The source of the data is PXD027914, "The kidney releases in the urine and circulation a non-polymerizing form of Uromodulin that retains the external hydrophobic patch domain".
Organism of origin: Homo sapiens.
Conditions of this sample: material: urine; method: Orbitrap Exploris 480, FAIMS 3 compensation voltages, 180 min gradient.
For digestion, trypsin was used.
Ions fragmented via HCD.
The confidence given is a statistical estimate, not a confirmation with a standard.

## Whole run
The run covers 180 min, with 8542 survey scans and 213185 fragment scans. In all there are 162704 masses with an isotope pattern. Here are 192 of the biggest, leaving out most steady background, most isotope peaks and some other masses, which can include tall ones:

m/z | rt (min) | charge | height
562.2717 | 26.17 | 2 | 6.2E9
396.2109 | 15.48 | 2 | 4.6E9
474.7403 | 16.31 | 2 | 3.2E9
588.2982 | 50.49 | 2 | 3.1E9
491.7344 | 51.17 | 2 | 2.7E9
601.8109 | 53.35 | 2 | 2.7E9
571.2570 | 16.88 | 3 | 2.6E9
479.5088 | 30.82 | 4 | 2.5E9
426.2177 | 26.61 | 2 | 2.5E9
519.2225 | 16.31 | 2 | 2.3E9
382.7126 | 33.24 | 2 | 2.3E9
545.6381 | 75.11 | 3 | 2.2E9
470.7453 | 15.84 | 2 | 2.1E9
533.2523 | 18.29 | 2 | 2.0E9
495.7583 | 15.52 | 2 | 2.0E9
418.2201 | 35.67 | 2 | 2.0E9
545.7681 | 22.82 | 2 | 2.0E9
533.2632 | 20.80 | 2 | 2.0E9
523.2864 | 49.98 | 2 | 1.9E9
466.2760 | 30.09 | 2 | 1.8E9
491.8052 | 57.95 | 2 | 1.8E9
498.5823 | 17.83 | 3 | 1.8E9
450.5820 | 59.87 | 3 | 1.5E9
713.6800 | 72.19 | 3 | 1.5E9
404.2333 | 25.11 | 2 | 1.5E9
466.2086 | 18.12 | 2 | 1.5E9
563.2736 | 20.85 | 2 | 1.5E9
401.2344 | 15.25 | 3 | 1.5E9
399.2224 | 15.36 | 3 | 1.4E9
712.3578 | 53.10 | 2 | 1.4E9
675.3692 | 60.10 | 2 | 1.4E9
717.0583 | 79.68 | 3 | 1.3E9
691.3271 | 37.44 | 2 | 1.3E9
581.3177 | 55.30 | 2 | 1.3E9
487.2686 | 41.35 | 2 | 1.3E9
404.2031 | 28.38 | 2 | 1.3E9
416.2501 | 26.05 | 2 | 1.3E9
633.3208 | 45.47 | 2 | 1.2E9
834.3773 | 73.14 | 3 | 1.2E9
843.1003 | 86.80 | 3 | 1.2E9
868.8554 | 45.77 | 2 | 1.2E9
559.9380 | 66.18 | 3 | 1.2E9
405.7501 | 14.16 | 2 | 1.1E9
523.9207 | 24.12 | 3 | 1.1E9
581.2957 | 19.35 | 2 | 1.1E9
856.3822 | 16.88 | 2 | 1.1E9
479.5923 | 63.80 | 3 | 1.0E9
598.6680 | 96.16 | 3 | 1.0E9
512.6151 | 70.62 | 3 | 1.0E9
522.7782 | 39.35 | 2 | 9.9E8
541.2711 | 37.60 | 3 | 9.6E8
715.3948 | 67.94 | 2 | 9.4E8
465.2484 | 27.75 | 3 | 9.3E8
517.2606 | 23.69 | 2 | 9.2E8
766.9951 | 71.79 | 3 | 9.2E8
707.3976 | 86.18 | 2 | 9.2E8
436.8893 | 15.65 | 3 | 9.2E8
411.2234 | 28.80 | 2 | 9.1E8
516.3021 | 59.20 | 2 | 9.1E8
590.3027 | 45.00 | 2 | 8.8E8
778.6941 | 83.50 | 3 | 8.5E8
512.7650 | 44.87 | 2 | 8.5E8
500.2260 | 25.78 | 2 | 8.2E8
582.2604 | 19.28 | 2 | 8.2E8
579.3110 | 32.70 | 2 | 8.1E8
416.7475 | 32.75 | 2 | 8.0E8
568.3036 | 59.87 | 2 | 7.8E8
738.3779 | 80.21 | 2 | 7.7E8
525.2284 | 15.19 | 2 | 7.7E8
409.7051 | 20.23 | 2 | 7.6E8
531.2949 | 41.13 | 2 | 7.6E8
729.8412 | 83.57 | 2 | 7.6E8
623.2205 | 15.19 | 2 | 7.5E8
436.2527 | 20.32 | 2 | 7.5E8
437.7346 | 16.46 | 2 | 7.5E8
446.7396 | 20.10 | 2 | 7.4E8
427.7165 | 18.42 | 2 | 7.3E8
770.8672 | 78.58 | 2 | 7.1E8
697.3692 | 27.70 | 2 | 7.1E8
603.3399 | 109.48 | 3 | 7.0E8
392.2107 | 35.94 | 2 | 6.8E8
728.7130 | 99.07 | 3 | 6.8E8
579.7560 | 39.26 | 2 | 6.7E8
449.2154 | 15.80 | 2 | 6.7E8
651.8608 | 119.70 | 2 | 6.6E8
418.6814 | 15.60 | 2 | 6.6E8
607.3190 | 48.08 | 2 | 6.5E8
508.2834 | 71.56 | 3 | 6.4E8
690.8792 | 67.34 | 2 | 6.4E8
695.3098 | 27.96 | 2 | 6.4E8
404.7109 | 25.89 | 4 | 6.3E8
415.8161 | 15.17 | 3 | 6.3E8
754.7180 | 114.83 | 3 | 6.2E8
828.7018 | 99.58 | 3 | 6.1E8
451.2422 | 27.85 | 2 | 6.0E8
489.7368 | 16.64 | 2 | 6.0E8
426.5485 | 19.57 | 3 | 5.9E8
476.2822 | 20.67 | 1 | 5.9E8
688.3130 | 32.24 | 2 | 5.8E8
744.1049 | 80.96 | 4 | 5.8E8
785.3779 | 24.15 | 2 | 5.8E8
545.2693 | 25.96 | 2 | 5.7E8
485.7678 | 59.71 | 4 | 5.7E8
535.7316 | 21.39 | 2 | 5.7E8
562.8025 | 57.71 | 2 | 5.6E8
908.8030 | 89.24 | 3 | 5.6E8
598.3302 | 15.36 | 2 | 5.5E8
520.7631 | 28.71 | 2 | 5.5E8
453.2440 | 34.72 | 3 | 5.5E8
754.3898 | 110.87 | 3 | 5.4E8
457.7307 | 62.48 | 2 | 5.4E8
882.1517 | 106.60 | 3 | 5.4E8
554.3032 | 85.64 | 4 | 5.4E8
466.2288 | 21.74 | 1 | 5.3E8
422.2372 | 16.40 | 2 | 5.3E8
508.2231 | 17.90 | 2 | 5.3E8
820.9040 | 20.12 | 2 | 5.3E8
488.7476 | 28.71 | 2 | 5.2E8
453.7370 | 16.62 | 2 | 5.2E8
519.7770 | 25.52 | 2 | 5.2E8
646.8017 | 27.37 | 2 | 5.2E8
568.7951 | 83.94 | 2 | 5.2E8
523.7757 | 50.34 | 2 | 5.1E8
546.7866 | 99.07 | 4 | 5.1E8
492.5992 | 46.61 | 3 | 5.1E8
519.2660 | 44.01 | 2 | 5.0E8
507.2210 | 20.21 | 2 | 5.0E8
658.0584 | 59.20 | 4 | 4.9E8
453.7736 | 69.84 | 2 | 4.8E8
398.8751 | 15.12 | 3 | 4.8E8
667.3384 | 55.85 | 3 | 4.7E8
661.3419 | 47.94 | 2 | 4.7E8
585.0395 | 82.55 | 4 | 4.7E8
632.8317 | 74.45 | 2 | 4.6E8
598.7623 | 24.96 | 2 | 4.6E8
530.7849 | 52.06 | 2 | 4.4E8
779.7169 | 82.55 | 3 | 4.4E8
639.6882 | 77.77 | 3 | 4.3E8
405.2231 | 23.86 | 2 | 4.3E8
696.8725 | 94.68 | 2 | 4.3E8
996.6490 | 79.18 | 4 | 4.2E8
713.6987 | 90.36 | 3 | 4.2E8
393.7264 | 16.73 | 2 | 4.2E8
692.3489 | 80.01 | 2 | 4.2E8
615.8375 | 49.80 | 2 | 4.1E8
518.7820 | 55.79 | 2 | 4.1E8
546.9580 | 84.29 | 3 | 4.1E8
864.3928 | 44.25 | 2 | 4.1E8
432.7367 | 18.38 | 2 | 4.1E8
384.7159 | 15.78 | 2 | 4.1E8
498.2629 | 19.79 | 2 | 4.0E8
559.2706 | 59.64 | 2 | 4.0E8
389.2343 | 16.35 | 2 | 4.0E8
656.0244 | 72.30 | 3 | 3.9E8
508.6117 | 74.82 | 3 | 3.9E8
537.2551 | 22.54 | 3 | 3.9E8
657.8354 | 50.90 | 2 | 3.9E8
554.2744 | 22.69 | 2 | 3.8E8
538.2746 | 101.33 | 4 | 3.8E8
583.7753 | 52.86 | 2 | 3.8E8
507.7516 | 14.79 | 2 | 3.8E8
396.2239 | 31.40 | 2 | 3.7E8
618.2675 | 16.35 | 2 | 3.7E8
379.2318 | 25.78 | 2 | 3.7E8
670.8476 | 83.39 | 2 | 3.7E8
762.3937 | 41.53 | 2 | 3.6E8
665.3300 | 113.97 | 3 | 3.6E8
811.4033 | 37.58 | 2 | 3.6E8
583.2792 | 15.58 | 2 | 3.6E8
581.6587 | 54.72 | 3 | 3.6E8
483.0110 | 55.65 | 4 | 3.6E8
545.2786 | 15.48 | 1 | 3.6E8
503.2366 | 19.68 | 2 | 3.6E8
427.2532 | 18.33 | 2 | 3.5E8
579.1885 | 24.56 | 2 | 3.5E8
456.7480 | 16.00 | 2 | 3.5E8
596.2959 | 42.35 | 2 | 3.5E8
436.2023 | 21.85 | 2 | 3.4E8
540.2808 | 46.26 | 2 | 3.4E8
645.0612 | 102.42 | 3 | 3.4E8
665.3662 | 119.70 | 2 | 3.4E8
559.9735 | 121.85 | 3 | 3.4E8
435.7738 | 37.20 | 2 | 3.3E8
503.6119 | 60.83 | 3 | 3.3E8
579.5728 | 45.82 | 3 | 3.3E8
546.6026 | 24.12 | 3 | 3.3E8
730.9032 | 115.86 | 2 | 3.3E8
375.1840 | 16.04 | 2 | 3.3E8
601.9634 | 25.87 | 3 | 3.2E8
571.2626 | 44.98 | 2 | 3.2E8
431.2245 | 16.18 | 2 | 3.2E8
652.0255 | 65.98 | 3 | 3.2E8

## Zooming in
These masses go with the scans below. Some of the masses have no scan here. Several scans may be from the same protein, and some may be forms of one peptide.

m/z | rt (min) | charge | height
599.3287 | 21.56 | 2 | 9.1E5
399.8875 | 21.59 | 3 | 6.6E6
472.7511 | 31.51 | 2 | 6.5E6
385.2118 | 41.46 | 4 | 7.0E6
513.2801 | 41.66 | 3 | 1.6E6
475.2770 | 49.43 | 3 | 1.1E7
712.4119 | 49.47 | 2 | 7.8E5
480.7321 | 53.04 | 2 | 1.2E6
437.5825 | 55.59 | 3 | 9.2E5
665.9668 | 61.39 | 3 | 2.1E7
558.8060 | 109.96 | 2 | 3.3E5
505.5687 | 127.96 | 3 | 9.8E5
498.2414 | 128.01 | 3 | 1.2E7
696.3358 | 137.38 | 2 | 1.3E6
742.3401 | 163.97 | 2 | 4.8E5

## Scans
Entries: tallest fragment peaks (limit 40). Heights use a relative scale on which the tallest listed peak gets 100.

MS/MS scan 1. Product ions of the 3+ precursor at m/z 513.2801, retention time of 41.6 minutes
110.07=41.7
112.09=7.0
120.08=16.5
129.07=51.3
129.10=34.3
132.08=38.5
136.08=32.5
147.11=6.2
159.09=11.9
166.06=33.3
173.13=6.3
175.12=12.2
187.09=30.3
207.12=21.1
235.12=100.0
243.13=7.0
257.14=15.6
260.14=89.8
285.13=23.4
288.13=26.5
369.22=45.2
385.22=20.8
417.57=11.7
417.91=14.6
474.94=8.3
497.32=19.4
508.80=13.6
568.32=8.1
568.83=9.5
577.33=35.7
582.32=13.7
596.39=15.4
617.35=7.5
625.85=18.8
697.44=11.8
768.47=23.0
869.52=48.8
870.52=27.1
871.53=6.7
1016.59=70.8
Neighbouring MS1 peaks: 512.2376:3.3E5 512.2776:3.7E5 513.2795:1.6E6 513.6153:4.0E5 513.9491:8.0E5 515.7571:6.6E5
Sequence: TWPHFTATVKPRP
Probability: 0.99
Matched peaks: y3 = 369.22 | y4 = 497.32 | y5 = 596.39 | y6 = 697.44 | y7 = 768.47 | y8 = 869.52 | y9 = 1016.59 | y9^2+ = 508.80 | y10^2+ = 577.33 | y10^3+ = 385.22 | y11^2+ = 625.85 | y11^3+ = 417.57 | b2 = 288.13 | y10-H2O^2+ = 568.32 | y11-NH3^2+ = 617.35 | a2 = 260.14 | internal PH-CO = 207.12 | internal PH = 235.12 | internal HF-CO = 257.14 | internal HF = 285.13 | imm H = 110.07 | imm R-NH3 = 112.09 | imm F = 120.08 | imm W = 159.09 | y11^3+ 13C = 417.91 | y10-H2O^2+ 13C = 568.83

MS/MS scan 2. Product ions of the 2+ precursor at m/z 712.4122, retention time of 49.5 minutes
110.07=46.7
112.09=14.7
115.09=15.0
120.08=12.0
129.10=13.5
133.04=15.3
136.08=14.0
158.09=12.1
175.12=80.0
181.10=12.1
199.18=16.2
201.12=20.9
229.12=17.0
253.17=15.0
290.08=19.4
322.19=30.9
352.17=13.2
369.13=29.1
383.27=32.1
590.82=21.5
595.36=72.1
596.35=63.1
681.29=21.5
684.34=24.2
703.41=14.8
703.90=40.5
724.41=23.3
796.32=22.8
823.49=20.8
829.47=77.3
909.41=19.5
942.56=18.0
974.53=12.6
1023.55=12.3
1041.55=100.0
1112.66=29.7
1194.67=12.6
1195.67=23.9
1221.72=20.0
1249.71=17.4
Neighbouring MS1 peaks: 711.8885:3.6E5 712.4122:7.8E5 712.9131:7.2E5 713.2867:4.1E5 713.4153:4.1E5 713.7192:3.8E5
Sequence: LLRPDYALLGHR
Probability: 0.99
Matched peaks: y1 = 175.12 | y9 = 1041.55 | b3 = 383.27 | b5 = 595.36 | b7 = 829.47 | b8 = 942.56 | b10 = 1112.66 | b11 = 1249.71 | y1-NH3 = 158.09 | y3-NH3 = 352.17 | y9-H2O = 1023.55 | y10-NH3^2+ = 590.82 | a2 = 199.18 | a11 = 1221.72 | prec-H2O^2+ = 703.41 | prec-NH3^2+ = 703.90 | imm H = 110.07 | imm R-NH3 = 112.09 | imm Y = 136.08

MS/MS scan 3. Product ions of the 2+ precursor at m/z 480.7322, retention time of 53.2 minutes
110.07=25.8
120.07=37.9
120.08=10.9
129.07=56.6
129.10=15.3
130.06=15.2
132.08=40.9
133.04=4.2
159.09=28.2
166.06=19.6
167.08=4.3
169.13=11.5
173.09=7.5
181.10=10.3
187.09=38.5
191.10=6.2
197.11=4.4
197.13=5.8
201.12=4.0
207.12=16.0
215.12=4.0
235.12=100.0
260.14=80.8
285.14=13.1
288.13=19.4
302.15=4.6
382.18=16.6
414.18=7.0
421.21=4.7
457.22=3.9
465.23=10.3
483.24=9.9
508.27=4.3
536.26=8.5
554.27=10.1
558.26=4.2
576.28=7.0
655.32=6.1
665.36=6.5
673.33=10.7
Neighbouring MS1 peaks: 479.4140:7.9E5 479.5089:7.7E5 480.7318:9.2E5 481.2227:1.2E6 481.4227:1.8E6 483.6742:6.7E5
Sequence: TWPHFTAT
Probability: 0.95
Matched peaks: y1 = 120.07 | y2 = 191.10 | y5 = 576.28 | y6 = 673.33 | b2 = 288.13 | b7^2+ = 421.21 | y2-H2O = 173.09 | y5-H2O = 558.26 | y6-H2O = 655.32 | a2 = 260.14 | internal HFTA = 457.22 | internal PHFT = 483.24 | internal PHFTA = 554.27 | imm H = 110.07 | imm F = 120.08 | imm W = 159.09

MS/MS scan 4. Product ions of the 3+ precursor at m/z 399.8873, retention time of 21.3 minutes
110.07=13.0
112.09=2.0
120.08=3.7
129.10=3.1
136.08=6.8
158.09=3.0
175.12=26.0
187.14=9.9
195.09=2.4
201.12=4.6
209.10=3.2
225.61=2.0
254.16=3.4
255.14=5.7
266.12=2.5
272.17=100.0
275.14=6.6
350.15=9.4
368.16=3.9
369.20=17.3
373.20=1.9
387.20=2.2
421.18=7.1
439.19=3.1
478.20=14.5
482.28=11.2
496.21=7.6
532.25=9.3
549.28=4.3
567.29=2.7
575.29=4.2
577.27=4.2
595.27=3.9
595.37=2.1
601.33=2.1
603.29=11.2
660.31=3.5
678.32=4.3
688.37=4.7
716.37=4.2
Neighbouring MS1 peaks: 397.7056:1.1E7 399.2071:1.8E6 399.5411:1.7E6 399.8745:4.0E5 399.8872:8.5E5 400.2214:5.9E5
Compared with scan 2, this peptide measures about 226.17 Da lighter. Recurring here: scan 2's y1. Shifted by that mass: that scan's b7 to 603.29 (b5 here), b8 to 716.37 (b6 here).
Sequence: RPDYALLGHR
Probability: 0.99
Matched peaks: y1 = 175.12 | y4 = 482.28 | y5 = 595.37 | b2 = 254.16 | b4 = 532.25 | b5 = 603.29 | b6 = 716.37 | y1-NH3 = 158.09 | a5 = 575.29 | a6 = 688.37 | imm H = 110.07 | imm R-NH3 = 112.09 | imm Y = 136.08

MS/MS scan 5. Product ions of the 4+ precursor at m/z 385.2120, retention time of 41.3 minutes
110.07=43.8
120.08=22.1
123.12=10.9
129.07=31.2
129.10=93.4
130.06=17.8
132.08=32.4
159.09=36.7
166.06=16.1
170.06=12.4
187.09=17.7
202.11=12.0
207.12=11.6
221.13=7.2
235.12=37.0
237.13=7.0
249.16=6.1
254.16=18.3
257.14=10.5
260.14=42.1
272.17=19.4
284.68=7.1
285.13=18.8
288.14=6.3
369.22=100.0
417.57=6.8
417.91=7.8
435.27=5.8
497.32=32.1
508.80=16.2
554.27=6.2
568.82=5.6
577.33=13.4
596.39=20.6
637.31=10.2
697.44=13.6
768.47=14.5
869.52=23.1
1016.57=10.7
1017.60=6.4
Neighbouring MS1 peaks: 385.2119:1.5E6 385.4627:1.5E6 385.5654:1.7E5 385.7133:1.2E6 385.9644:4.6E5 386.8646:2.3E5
The same neutral mass as scan 1, at another charge and at about the same time. Recurring here: scan 1's y4, y5, y6, y7, y8, y9^2+, y10^2+ and y11^3+.
Sequence: TWPHFTATVKPRP
Probability: 0.99
Matched peaks: y2 = 272.17 | y3 = 369.22 | y4 = 497.32 | y4^2+ = 249.16 | y5 = 596.39 | y6 = 697.44 | y7 = 768.47 | y8 = 869.52 | y8^2+ = 435.27 | y9^2+ = 508.80 | y10^2+ = 577.33 | y11^3+ = 417.57 | b2 = 288.14 | y2-H2O = 254.16 | y10-NH3^2+ = 568.82 | a2 = 260.14 | internal PH-CO = 207.12 | internal PH = 235.12 | internal HF-CO = 257.14 | internal HF = 285.13 | internal PHFTA = 554.27 | imm H = 110.07 | imm F = 120.08 | imm W = 159.09 | y11^3+ 13C = 417.91

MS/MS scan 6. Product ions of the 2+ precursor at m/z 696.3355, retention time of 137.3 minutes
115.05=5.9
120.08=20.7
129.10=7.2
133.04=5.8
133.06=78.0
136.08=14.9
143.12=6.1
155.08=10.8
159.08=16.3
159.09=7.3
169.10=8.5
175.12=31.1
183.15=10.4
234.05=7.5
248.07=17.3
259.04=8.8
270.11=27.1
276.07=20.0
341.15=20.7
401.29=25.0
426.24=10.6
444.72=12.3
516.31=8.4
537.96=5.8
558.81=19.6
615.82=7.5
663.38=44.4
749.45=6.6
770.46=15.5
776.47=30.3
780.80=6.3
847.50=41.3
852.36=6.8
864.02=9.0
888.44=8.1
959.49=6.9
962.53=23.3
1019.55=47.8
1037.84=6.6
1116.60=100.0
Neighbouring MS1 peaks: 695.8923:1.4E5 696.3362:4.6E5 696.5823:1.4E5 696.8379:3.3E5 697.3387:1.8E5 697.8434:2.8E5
Sequence: DC[Carbamidomethyl]PGDALFDLLR
Probability: 0.99
Matched peaks: y1 = 175.12 | y3 = 401.29 | y4 = 516.31 | y5 = 663.38 | y6 = 776.47 | y7 = 847.50 | y8 = 962.53 | y9 = 1019.55 | y10 = 1116.60 | y10^2+ = 558.81 | b2 = 276.07 | a2 = 248.07 | internal PG = 155.08 | internal PGD = 270.11 | internal PGDA = 341.15 | imm F = 120.08 | imm C(cam) = 133.04

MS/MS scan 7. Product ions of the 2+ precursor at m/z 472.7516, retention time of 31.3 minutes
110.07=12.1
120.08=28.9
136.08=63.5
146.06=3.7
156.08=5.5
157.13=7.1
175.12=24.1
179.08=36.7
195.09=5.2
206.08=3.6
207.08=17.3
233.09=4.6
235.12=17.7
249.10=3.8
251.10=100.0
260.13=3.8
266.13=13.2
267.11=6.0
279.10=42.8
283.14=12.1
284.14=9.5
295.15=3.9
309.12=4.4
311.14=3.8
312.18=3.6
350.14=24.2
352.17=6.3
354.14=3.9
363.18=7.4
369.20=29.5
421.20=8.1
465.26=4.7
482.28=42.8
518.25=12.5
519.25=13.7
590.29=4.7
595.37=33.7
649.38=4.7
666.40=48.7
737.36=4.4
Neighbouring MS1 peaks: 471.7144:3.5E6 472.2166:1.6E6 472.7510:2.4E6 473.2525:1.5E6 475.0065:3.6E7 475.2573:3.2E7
Compared with scan 4, this peptide measures about 253.15 Da lighter. Shared peaks include that scan's y1, y4 and y5. Moved by the same mass: that scan's b4 to 279.10 (b2 here), b5 to 350.14 (b3 here).
Sequence: DYALLGHR
Probability: 0.99
Matched peaks: y1 = 175.12 | y2 = 312.18 | y3 = 369.20 | y4 = 482.28 | y5 = 595.37 | y6 = 666.40 | b2 = 279.10 | b3 = 350.14 | y2-NH3 = 295.15 | y3-NH3 = 352.17 | y4-NH3 = 465.26 | y6-NH3 = 649.38 | a2 = 251.10 | internal GH = 195.09 | imm H = 110.07 | imm Y = 136.08

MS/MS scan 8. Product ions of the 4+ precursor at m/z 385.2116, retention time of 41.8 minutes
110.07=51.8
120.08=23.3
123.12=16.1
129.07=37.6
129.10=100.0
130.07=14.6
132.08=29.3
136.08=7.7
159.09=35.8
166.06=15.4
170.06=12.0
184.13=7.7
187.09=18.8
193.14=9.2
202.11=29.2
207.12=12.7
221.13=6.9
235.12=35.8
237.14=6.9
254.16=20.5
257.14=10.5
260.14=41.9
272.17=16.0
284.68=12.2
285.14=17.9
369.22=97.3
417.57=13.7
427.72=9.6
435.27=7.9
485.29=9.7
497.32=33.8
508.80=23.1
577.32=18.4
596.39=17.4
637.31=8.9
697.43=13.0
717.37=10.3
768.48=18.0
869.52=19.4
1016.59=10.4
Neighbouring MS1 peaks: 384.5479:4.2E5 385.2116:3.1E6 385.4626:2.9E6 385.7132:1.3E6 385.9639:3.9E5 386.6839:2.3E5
The same neutral mass as scan 1, in a different charge state and at about the same time. Shared peaks include scan 1's y5, y6, y7, y8, y9, y9^2+, y10^2+ and y11^3+.
Sequence: TWPHFTATVKPRP
Probability: 0.99
Matched peaks: y2 = 272.17 | y3 = 369.22 | y4 = 497.32 | y5 = 596.39 | y6 = 697.43 | y7 = 768.48 | y8 = 869.52 | y8^2+ = 435.27 | y9 = 1016.59 | y9^2+ = 508.80 | y10^2+ = 577.32 | y11^3+ = 417.57 | y2-H2O = 254.16 | a2 = 260.14 | internal PH-CO = 207.12 | internal PH = 235.12 | internal HF-CO = 257.14 | internal HF = 285.14 | imm H = 110.07 | imm F = 120.08 | imm W = 159.09

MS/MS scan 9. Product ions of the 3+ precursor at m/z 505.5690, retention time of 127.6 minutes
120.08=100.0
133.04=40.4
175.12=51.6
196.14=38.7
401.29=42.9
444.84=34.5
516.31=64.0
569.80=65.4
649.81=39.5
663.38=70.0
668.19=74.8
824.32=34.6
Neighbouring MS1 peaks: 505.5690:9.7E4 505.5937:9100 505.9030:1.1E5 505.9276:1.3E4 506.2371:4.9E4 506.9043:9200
Compared with scan 6, this peptide measures about 123.03 Da heavier. Recurring here: that scan's y1, y3, y4 and y5.
Sequence: TDC[Carbamidomethyl]PGDALFDLLR plus a sodium ion in place of a proton (+21.982 Da), site not determined
Probability: 0.90
Matched peaks: y1 = 175.12 | y3 = 401.29 | y4 = 516.31 | y5 = 663.38 | y10^2+ = 569.80 | y11^2+ = 649.81 | b6 = 668.19 | imm F = 120.08 | imm C(cam) = 133.04

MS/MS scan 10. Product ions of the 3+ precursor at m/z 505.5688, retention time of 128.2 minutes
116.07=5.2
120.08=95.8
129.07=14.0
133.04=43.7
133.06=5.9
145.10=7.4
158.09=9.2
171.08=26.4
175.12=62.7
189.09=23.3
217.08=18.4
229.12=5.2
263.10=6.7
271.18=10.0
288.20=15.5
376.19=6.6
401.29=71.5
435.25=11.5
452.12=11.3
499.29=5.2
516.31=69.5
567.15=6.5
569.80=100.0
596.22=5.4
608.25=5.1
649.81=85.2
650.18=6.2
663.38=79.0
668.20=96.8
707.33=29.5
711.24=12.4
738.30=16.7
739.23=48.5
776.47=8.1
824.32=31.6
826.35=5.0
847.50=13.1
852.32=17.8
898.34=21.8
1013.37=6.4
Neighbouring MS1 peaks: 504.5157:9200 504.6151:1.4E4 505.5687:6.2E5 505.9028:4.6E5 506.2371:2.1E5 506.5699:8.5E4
Same precursor as scan 9. Recurring here: that scan's b6, y1, y3, y4, y5, y10^2+ and y11^2+.
Sequence: TDC[Carbamidomethyl]PGDALFDLLR, carrying a sodium ion in place of a proton (+21.982 Da) at an undetermined site
Probability: 0.90
Matched peaks: y1 = 175.12 | y2 = 288.20 | y3 = 401.29 | y4 = 516.31 | y5 = 663.38 | y6 = 776.47 | y7 = 847.50 | y10^2+ = 569.80 | y11^2+ = 649.81 | y12^2+ = 707.33 | b2 = 217.08 | b6 = 668.20 | b7 = 739.23 | b8 = 852.32 | y1-NH3 = 158.09 | y2-NH3 = 271.18 | y4-NH3 = 499.29 | b6-H2O = 650.18 | a2 = 189.09 | a7 = 711.24 | a8 = 824.32 | internal DL = 229.12 | internal FD = 263.10 | internal LFD = 376.19 | internal C[Carbamidomethyl]PGD[Cation:Na] = 452.12 | imm F = 120.08 | imm C(cam) = 133.04

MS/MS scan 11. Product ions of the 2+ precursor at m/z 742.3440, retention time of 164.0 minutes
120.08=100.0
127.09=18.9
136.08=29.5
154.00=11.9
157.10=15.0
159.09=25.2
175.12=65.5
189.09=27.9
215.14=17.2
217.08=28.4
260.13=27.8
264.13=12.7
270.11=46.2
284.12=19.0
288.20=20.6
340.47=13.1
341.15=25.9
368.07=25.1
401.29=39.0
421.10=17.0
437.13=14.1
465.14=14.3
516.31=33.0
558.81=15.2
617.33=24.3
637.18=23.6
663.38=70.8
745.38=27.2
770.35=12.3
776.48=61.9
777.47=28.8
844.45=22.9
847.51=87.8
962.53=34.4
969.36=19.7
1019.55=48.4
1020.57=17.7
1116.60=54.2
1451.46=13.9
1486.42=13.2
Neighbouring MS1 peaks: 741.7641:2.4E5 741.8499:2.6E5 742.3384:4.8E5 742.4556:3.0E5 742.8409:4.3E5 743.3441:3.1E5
Compared with scan 10, the neutral mass is about 31.01 Da lighter. Shared peaks include that scan's b2, y1, y2, y3, y4, y5, y6 and y7. Shifted by that mass: that scan's b6 to 637.18.
Sequence: TDC[Trioxidation]PGDALFDLLR
Probability: 0.90
Matched peaks: y1 = 175.12 | y2 = 288.20 | y3 = 401.29 | y4 = 516.31 | y5 = 663.38 | y6 = 776.48 | y7 = 847.51 | y8 = 962.53 | y9 = 1019.55 | y10 = 1116.60 | y10^2+ = 558.81 | b2 = 217.08 | b3 = 368.07 | b4 = 465.14 | b6 = 637.18 | a2 = 189.09 | a4 = 437.13 | internal PGD = 270.11 | internal PGDA = 341.15 | internal DC[Trioxidation]PG = 421.10 | imm F = 120.08

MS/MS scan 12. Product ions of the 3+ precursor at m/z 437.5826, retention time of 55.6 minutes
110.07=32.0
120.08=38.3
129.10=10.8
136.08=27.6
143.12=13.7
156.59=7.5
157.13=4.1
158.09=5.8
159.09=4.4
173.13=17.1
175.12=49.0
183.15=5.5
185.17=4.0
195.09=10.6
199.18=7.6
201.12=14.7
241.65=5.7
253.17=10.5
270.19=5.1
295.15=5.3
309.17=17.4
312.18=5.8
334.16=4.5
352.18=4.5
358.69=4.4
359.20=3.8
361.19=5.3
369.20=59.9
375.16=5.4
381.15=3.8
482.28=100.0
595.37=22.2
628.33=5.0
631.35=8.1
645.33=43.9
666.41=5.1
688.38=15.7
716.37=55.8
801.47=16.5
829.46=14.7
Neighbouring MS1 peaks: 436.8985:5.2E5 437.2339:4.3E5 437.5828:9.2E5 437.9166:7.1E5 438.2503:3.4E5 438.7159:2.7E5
Against scan 2, this peptide measures about 113.08 Da lighter. Shared peaks include that scan's y1. Shifted by that mass: scan 2's b3 to 270.19 (b2 here), b5 to 482.28 (b4 here), b7 to 716.37 (b6 here), b8 to 829.46 (b7 here).
Sequence: LRPDYALLGHR
Probability: 0.99
Matched peaks: y1 = 175.12 | y2 = 312.18 | y2^2+ = 156.59 | y3 = 369.20 | y4^2+ = 241.65 | y5 = 595.37 | y6 = 666.41 | b2 = 270.19 | b4 = 482.28 | b5 = 645.33 | b6 = 716.37 | b6^2+ = 358.69 | b7 = 829.46 | y1-NH3 = 158.09 | y2-NH3 = 295.15 | y3-NH3 = 352.18 | b2-NH3 = 253.17 | a6 = 688.38 | a7 = 801.47 | internal GH = 195.09 | imm H = 110.07 | imm Y = 136.08

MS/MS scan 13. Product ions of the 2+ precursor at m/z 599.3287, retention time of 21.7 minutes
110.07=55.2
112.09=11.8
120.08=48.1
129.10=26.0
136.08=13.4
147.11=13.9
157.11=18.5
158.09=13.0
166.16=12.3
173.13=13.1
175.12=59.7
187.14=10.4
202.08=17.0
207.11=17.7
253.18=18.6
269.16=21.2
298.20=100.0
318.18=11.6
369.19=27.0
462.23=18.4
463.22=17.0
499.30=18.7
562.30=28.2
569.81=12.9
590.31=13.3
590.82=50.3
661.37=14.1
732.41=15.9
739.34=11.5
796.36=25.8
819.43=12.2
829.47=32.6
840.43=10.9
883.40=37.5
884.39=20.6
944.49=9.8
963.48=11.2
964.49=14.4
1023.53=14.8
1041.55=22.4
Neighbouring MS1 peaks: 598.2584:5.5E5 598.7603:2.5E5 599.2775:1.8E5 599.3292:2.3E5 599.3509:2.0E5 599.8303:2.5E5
Relative to scan 2, this peptide measures about 226.17 Da lighter. Shared peaks include scan 2's y1 and y9. Shifted by that mass: scan 2's b5 to 369.19 (b3 here), b11 to 1023.53 (b9 here).
Sequence: RPDYALLGHR
Probability: 0.99
Matched peaks: y1 = 175.12 | y8 = 944.49 | y9 = 1041.55 | b3 = 369.19 | b7 = 829.47 | b9 = 1023.53 | y1-H2O = 157.11 | y1-NH3 = 158.09 | prec-NH3^2+ = 590.82 | internal DYAL = 463.22 | imm H = 110.07 | imm R-NH3 = 112.09 | imm Y = 136.08

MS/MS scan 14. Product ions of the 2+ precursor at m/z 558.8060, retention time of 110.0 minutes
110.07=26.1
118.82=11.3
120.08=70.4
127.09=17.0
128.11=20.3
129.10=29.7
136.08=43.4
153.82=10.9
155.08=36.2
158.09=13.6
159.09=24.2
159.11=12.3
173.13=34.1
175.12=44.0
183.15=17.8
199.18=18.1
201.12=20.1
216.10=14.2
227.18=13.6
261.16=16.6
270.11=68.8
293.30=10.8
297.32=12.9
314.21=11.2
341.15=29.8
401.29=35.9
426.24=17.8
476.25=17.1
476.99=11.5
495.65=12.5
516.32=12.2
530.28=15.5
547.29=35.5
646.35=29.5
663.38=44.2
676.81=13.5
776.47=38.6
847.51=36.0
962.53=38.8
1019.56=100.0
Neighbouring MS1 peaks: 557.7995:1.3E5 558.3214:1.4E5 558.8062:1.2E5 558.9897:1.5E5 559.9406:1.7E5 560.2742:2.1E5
Relative to scan 6, this peptide measures about 275.06 Da lighter. Recurring here: that scan's y1, y3, y4, y5, y6, y7, y8 and y9.
Sequence: PGDALFDLLR
Probability: 0.99
Matched peaks: y1 = 175.12 | y3 = 401.29 | y4 = 516.32 | y5 = 663.38 | y6 = 776.47 | y7 = 847.51 | y8 = 962.53 | y9 = 1019.56 | b2 = 155.08 | b3 = 270.11 | b4 = 341.15 | y1-NH3 = 158.09 | y5-NH3 = 646.35 | a2 = 127.09 | internal LL-CO = 199.18 | internal LL = 227.18 | imm F = 120.08

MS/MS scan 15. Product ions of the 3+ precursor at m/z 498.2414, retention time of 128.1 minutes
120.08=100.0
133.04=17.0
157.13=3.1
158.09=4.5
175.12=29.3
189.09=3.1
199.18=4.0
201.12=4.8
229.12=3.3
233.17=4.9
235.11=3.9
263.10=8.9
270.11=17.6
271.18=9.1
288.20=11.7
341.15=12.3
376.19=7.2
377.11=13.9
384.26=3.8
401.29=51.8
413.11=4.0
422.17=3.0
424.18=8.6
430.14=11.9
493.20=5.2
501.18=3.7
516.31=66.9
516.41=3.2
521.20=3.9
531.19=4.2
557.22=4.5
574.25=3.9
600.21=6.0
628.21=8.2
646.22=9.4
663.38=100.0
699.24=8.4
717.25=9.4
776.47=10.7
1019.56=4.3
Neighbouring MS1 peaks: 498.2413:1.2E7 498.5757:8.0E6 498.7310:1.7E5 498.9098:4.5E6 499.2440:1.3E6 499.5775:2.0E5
Relative to scan 11, this peptide measures about 9.03 Da heavier. Shared peaks include that scan's y1, y2, y3, y4, y5, y6 and y9. Shifted by that mass: scan 11's b3 to 377.11, b6 to 646.22.
Sequence: TDC[Carbamidomethyl]PGDALFDLLR
Probability: 0.99
Matched peaks: y1 = 175.12 | y2 = 288.20 | y3 = 401.29 | y4 = 516.31 | y5 = 663.38 | y6 = 776.47 | y9 = 1019.56 | b3 = 377.11 | b5 = 531.19 | b6 = 646.22 | b7 = 717.25 | y1-NH3 = 158.09 | y2-NH3 = 271.18 | y3-NH3 = 384.26 | b6-H2O = 628.21 | b7-H2O = 699.24 | a2 = 189.09 | internal DL-CO = 201.12 | internal DL = 229.12 | internal FD-CO = 235.11 | internal FD = 263.10 | internal PGD = 270.11 | internal PGDA = 341.15 | internal LFD = 376.19 | internal DC[Carbamidomethyl]PG = 430.14 | imm F = 120.08 | imm C(cam) = 133.04

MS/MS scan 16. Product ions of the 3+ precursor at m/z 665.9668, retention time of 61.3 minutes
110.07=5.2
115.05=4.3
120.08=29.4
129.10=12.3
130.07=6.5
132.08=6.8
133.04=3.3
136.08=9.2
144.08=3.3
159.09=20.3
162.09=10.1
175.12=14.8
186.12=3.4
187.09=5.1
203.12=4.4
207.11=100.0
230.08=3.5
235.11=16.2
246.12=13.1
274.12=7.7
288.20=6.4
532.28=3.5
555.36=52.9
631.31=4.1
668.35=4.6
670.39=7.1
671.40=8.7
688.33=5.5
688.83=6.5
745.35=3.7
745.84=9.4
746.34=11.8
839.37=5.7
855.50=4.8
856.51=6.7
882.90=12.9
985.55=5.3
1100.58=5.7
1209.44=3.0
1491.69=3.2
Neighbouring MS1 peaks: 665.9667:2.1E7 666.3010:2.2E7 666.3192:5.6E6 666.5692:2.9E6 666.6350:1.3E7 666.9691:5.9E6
Sequence: no peptide assigned

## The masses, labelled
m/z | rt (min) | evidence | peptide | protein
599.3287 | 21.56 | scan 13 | RPDYALLGHR | PGLYRP2
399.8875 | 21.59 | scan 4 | RPDYALLGHR | PGLYRP2
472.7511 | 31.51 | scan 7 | DYALLGHR | PGLYRP2
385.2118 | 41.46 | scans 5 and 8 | TWPHFTATVKPRP | PGLYRP2
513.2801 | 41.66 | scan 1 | TWPHFTATVKPRP | PGLYRP2
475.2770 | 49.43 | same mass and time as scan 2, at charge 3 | LLRPDYALLGHR | PGLYRP2
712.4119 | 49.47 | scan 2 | LLRPDYALLGHR | PGLYRP2
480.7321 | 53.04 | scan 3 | TWPHFTAT | PGLYRP2
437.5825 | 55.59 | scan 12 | LRPDYALLGHR | PGLYRP2
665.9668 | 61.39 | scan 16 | unknown | -
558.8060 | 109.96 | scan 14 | PGDALFDLLR | PGLYRP2
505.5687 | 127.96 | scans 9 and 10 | TDC[Carbamidomethyl]PGDALFDLLR with a sodium ion in place of a proton (+21.982 Da) (unlocalised) | PGLYRP2
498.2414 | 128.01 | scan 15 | TDC[Carbamidomethyl]PGDALFDLLR | PGLYRP2
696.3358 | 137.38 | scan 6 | DC[Carbamidomethyl]PGDALFDLLR | PGLYRP2
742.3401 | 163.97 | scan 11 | TDC[Trioxidation]PGDALFDLLR | PGLYRP2

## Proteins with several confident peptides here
- Scans 1, 2, 3, 4, 5, 6, 7, 8, 9, 10, 11, 12, 13, 14 and 15: 9 peptides of N-acetylmuramoyl-L-alanine amidase (PGLYRP2, Q96PD5). These scans cover residues 512-523 and 528-553 of its 576 residues.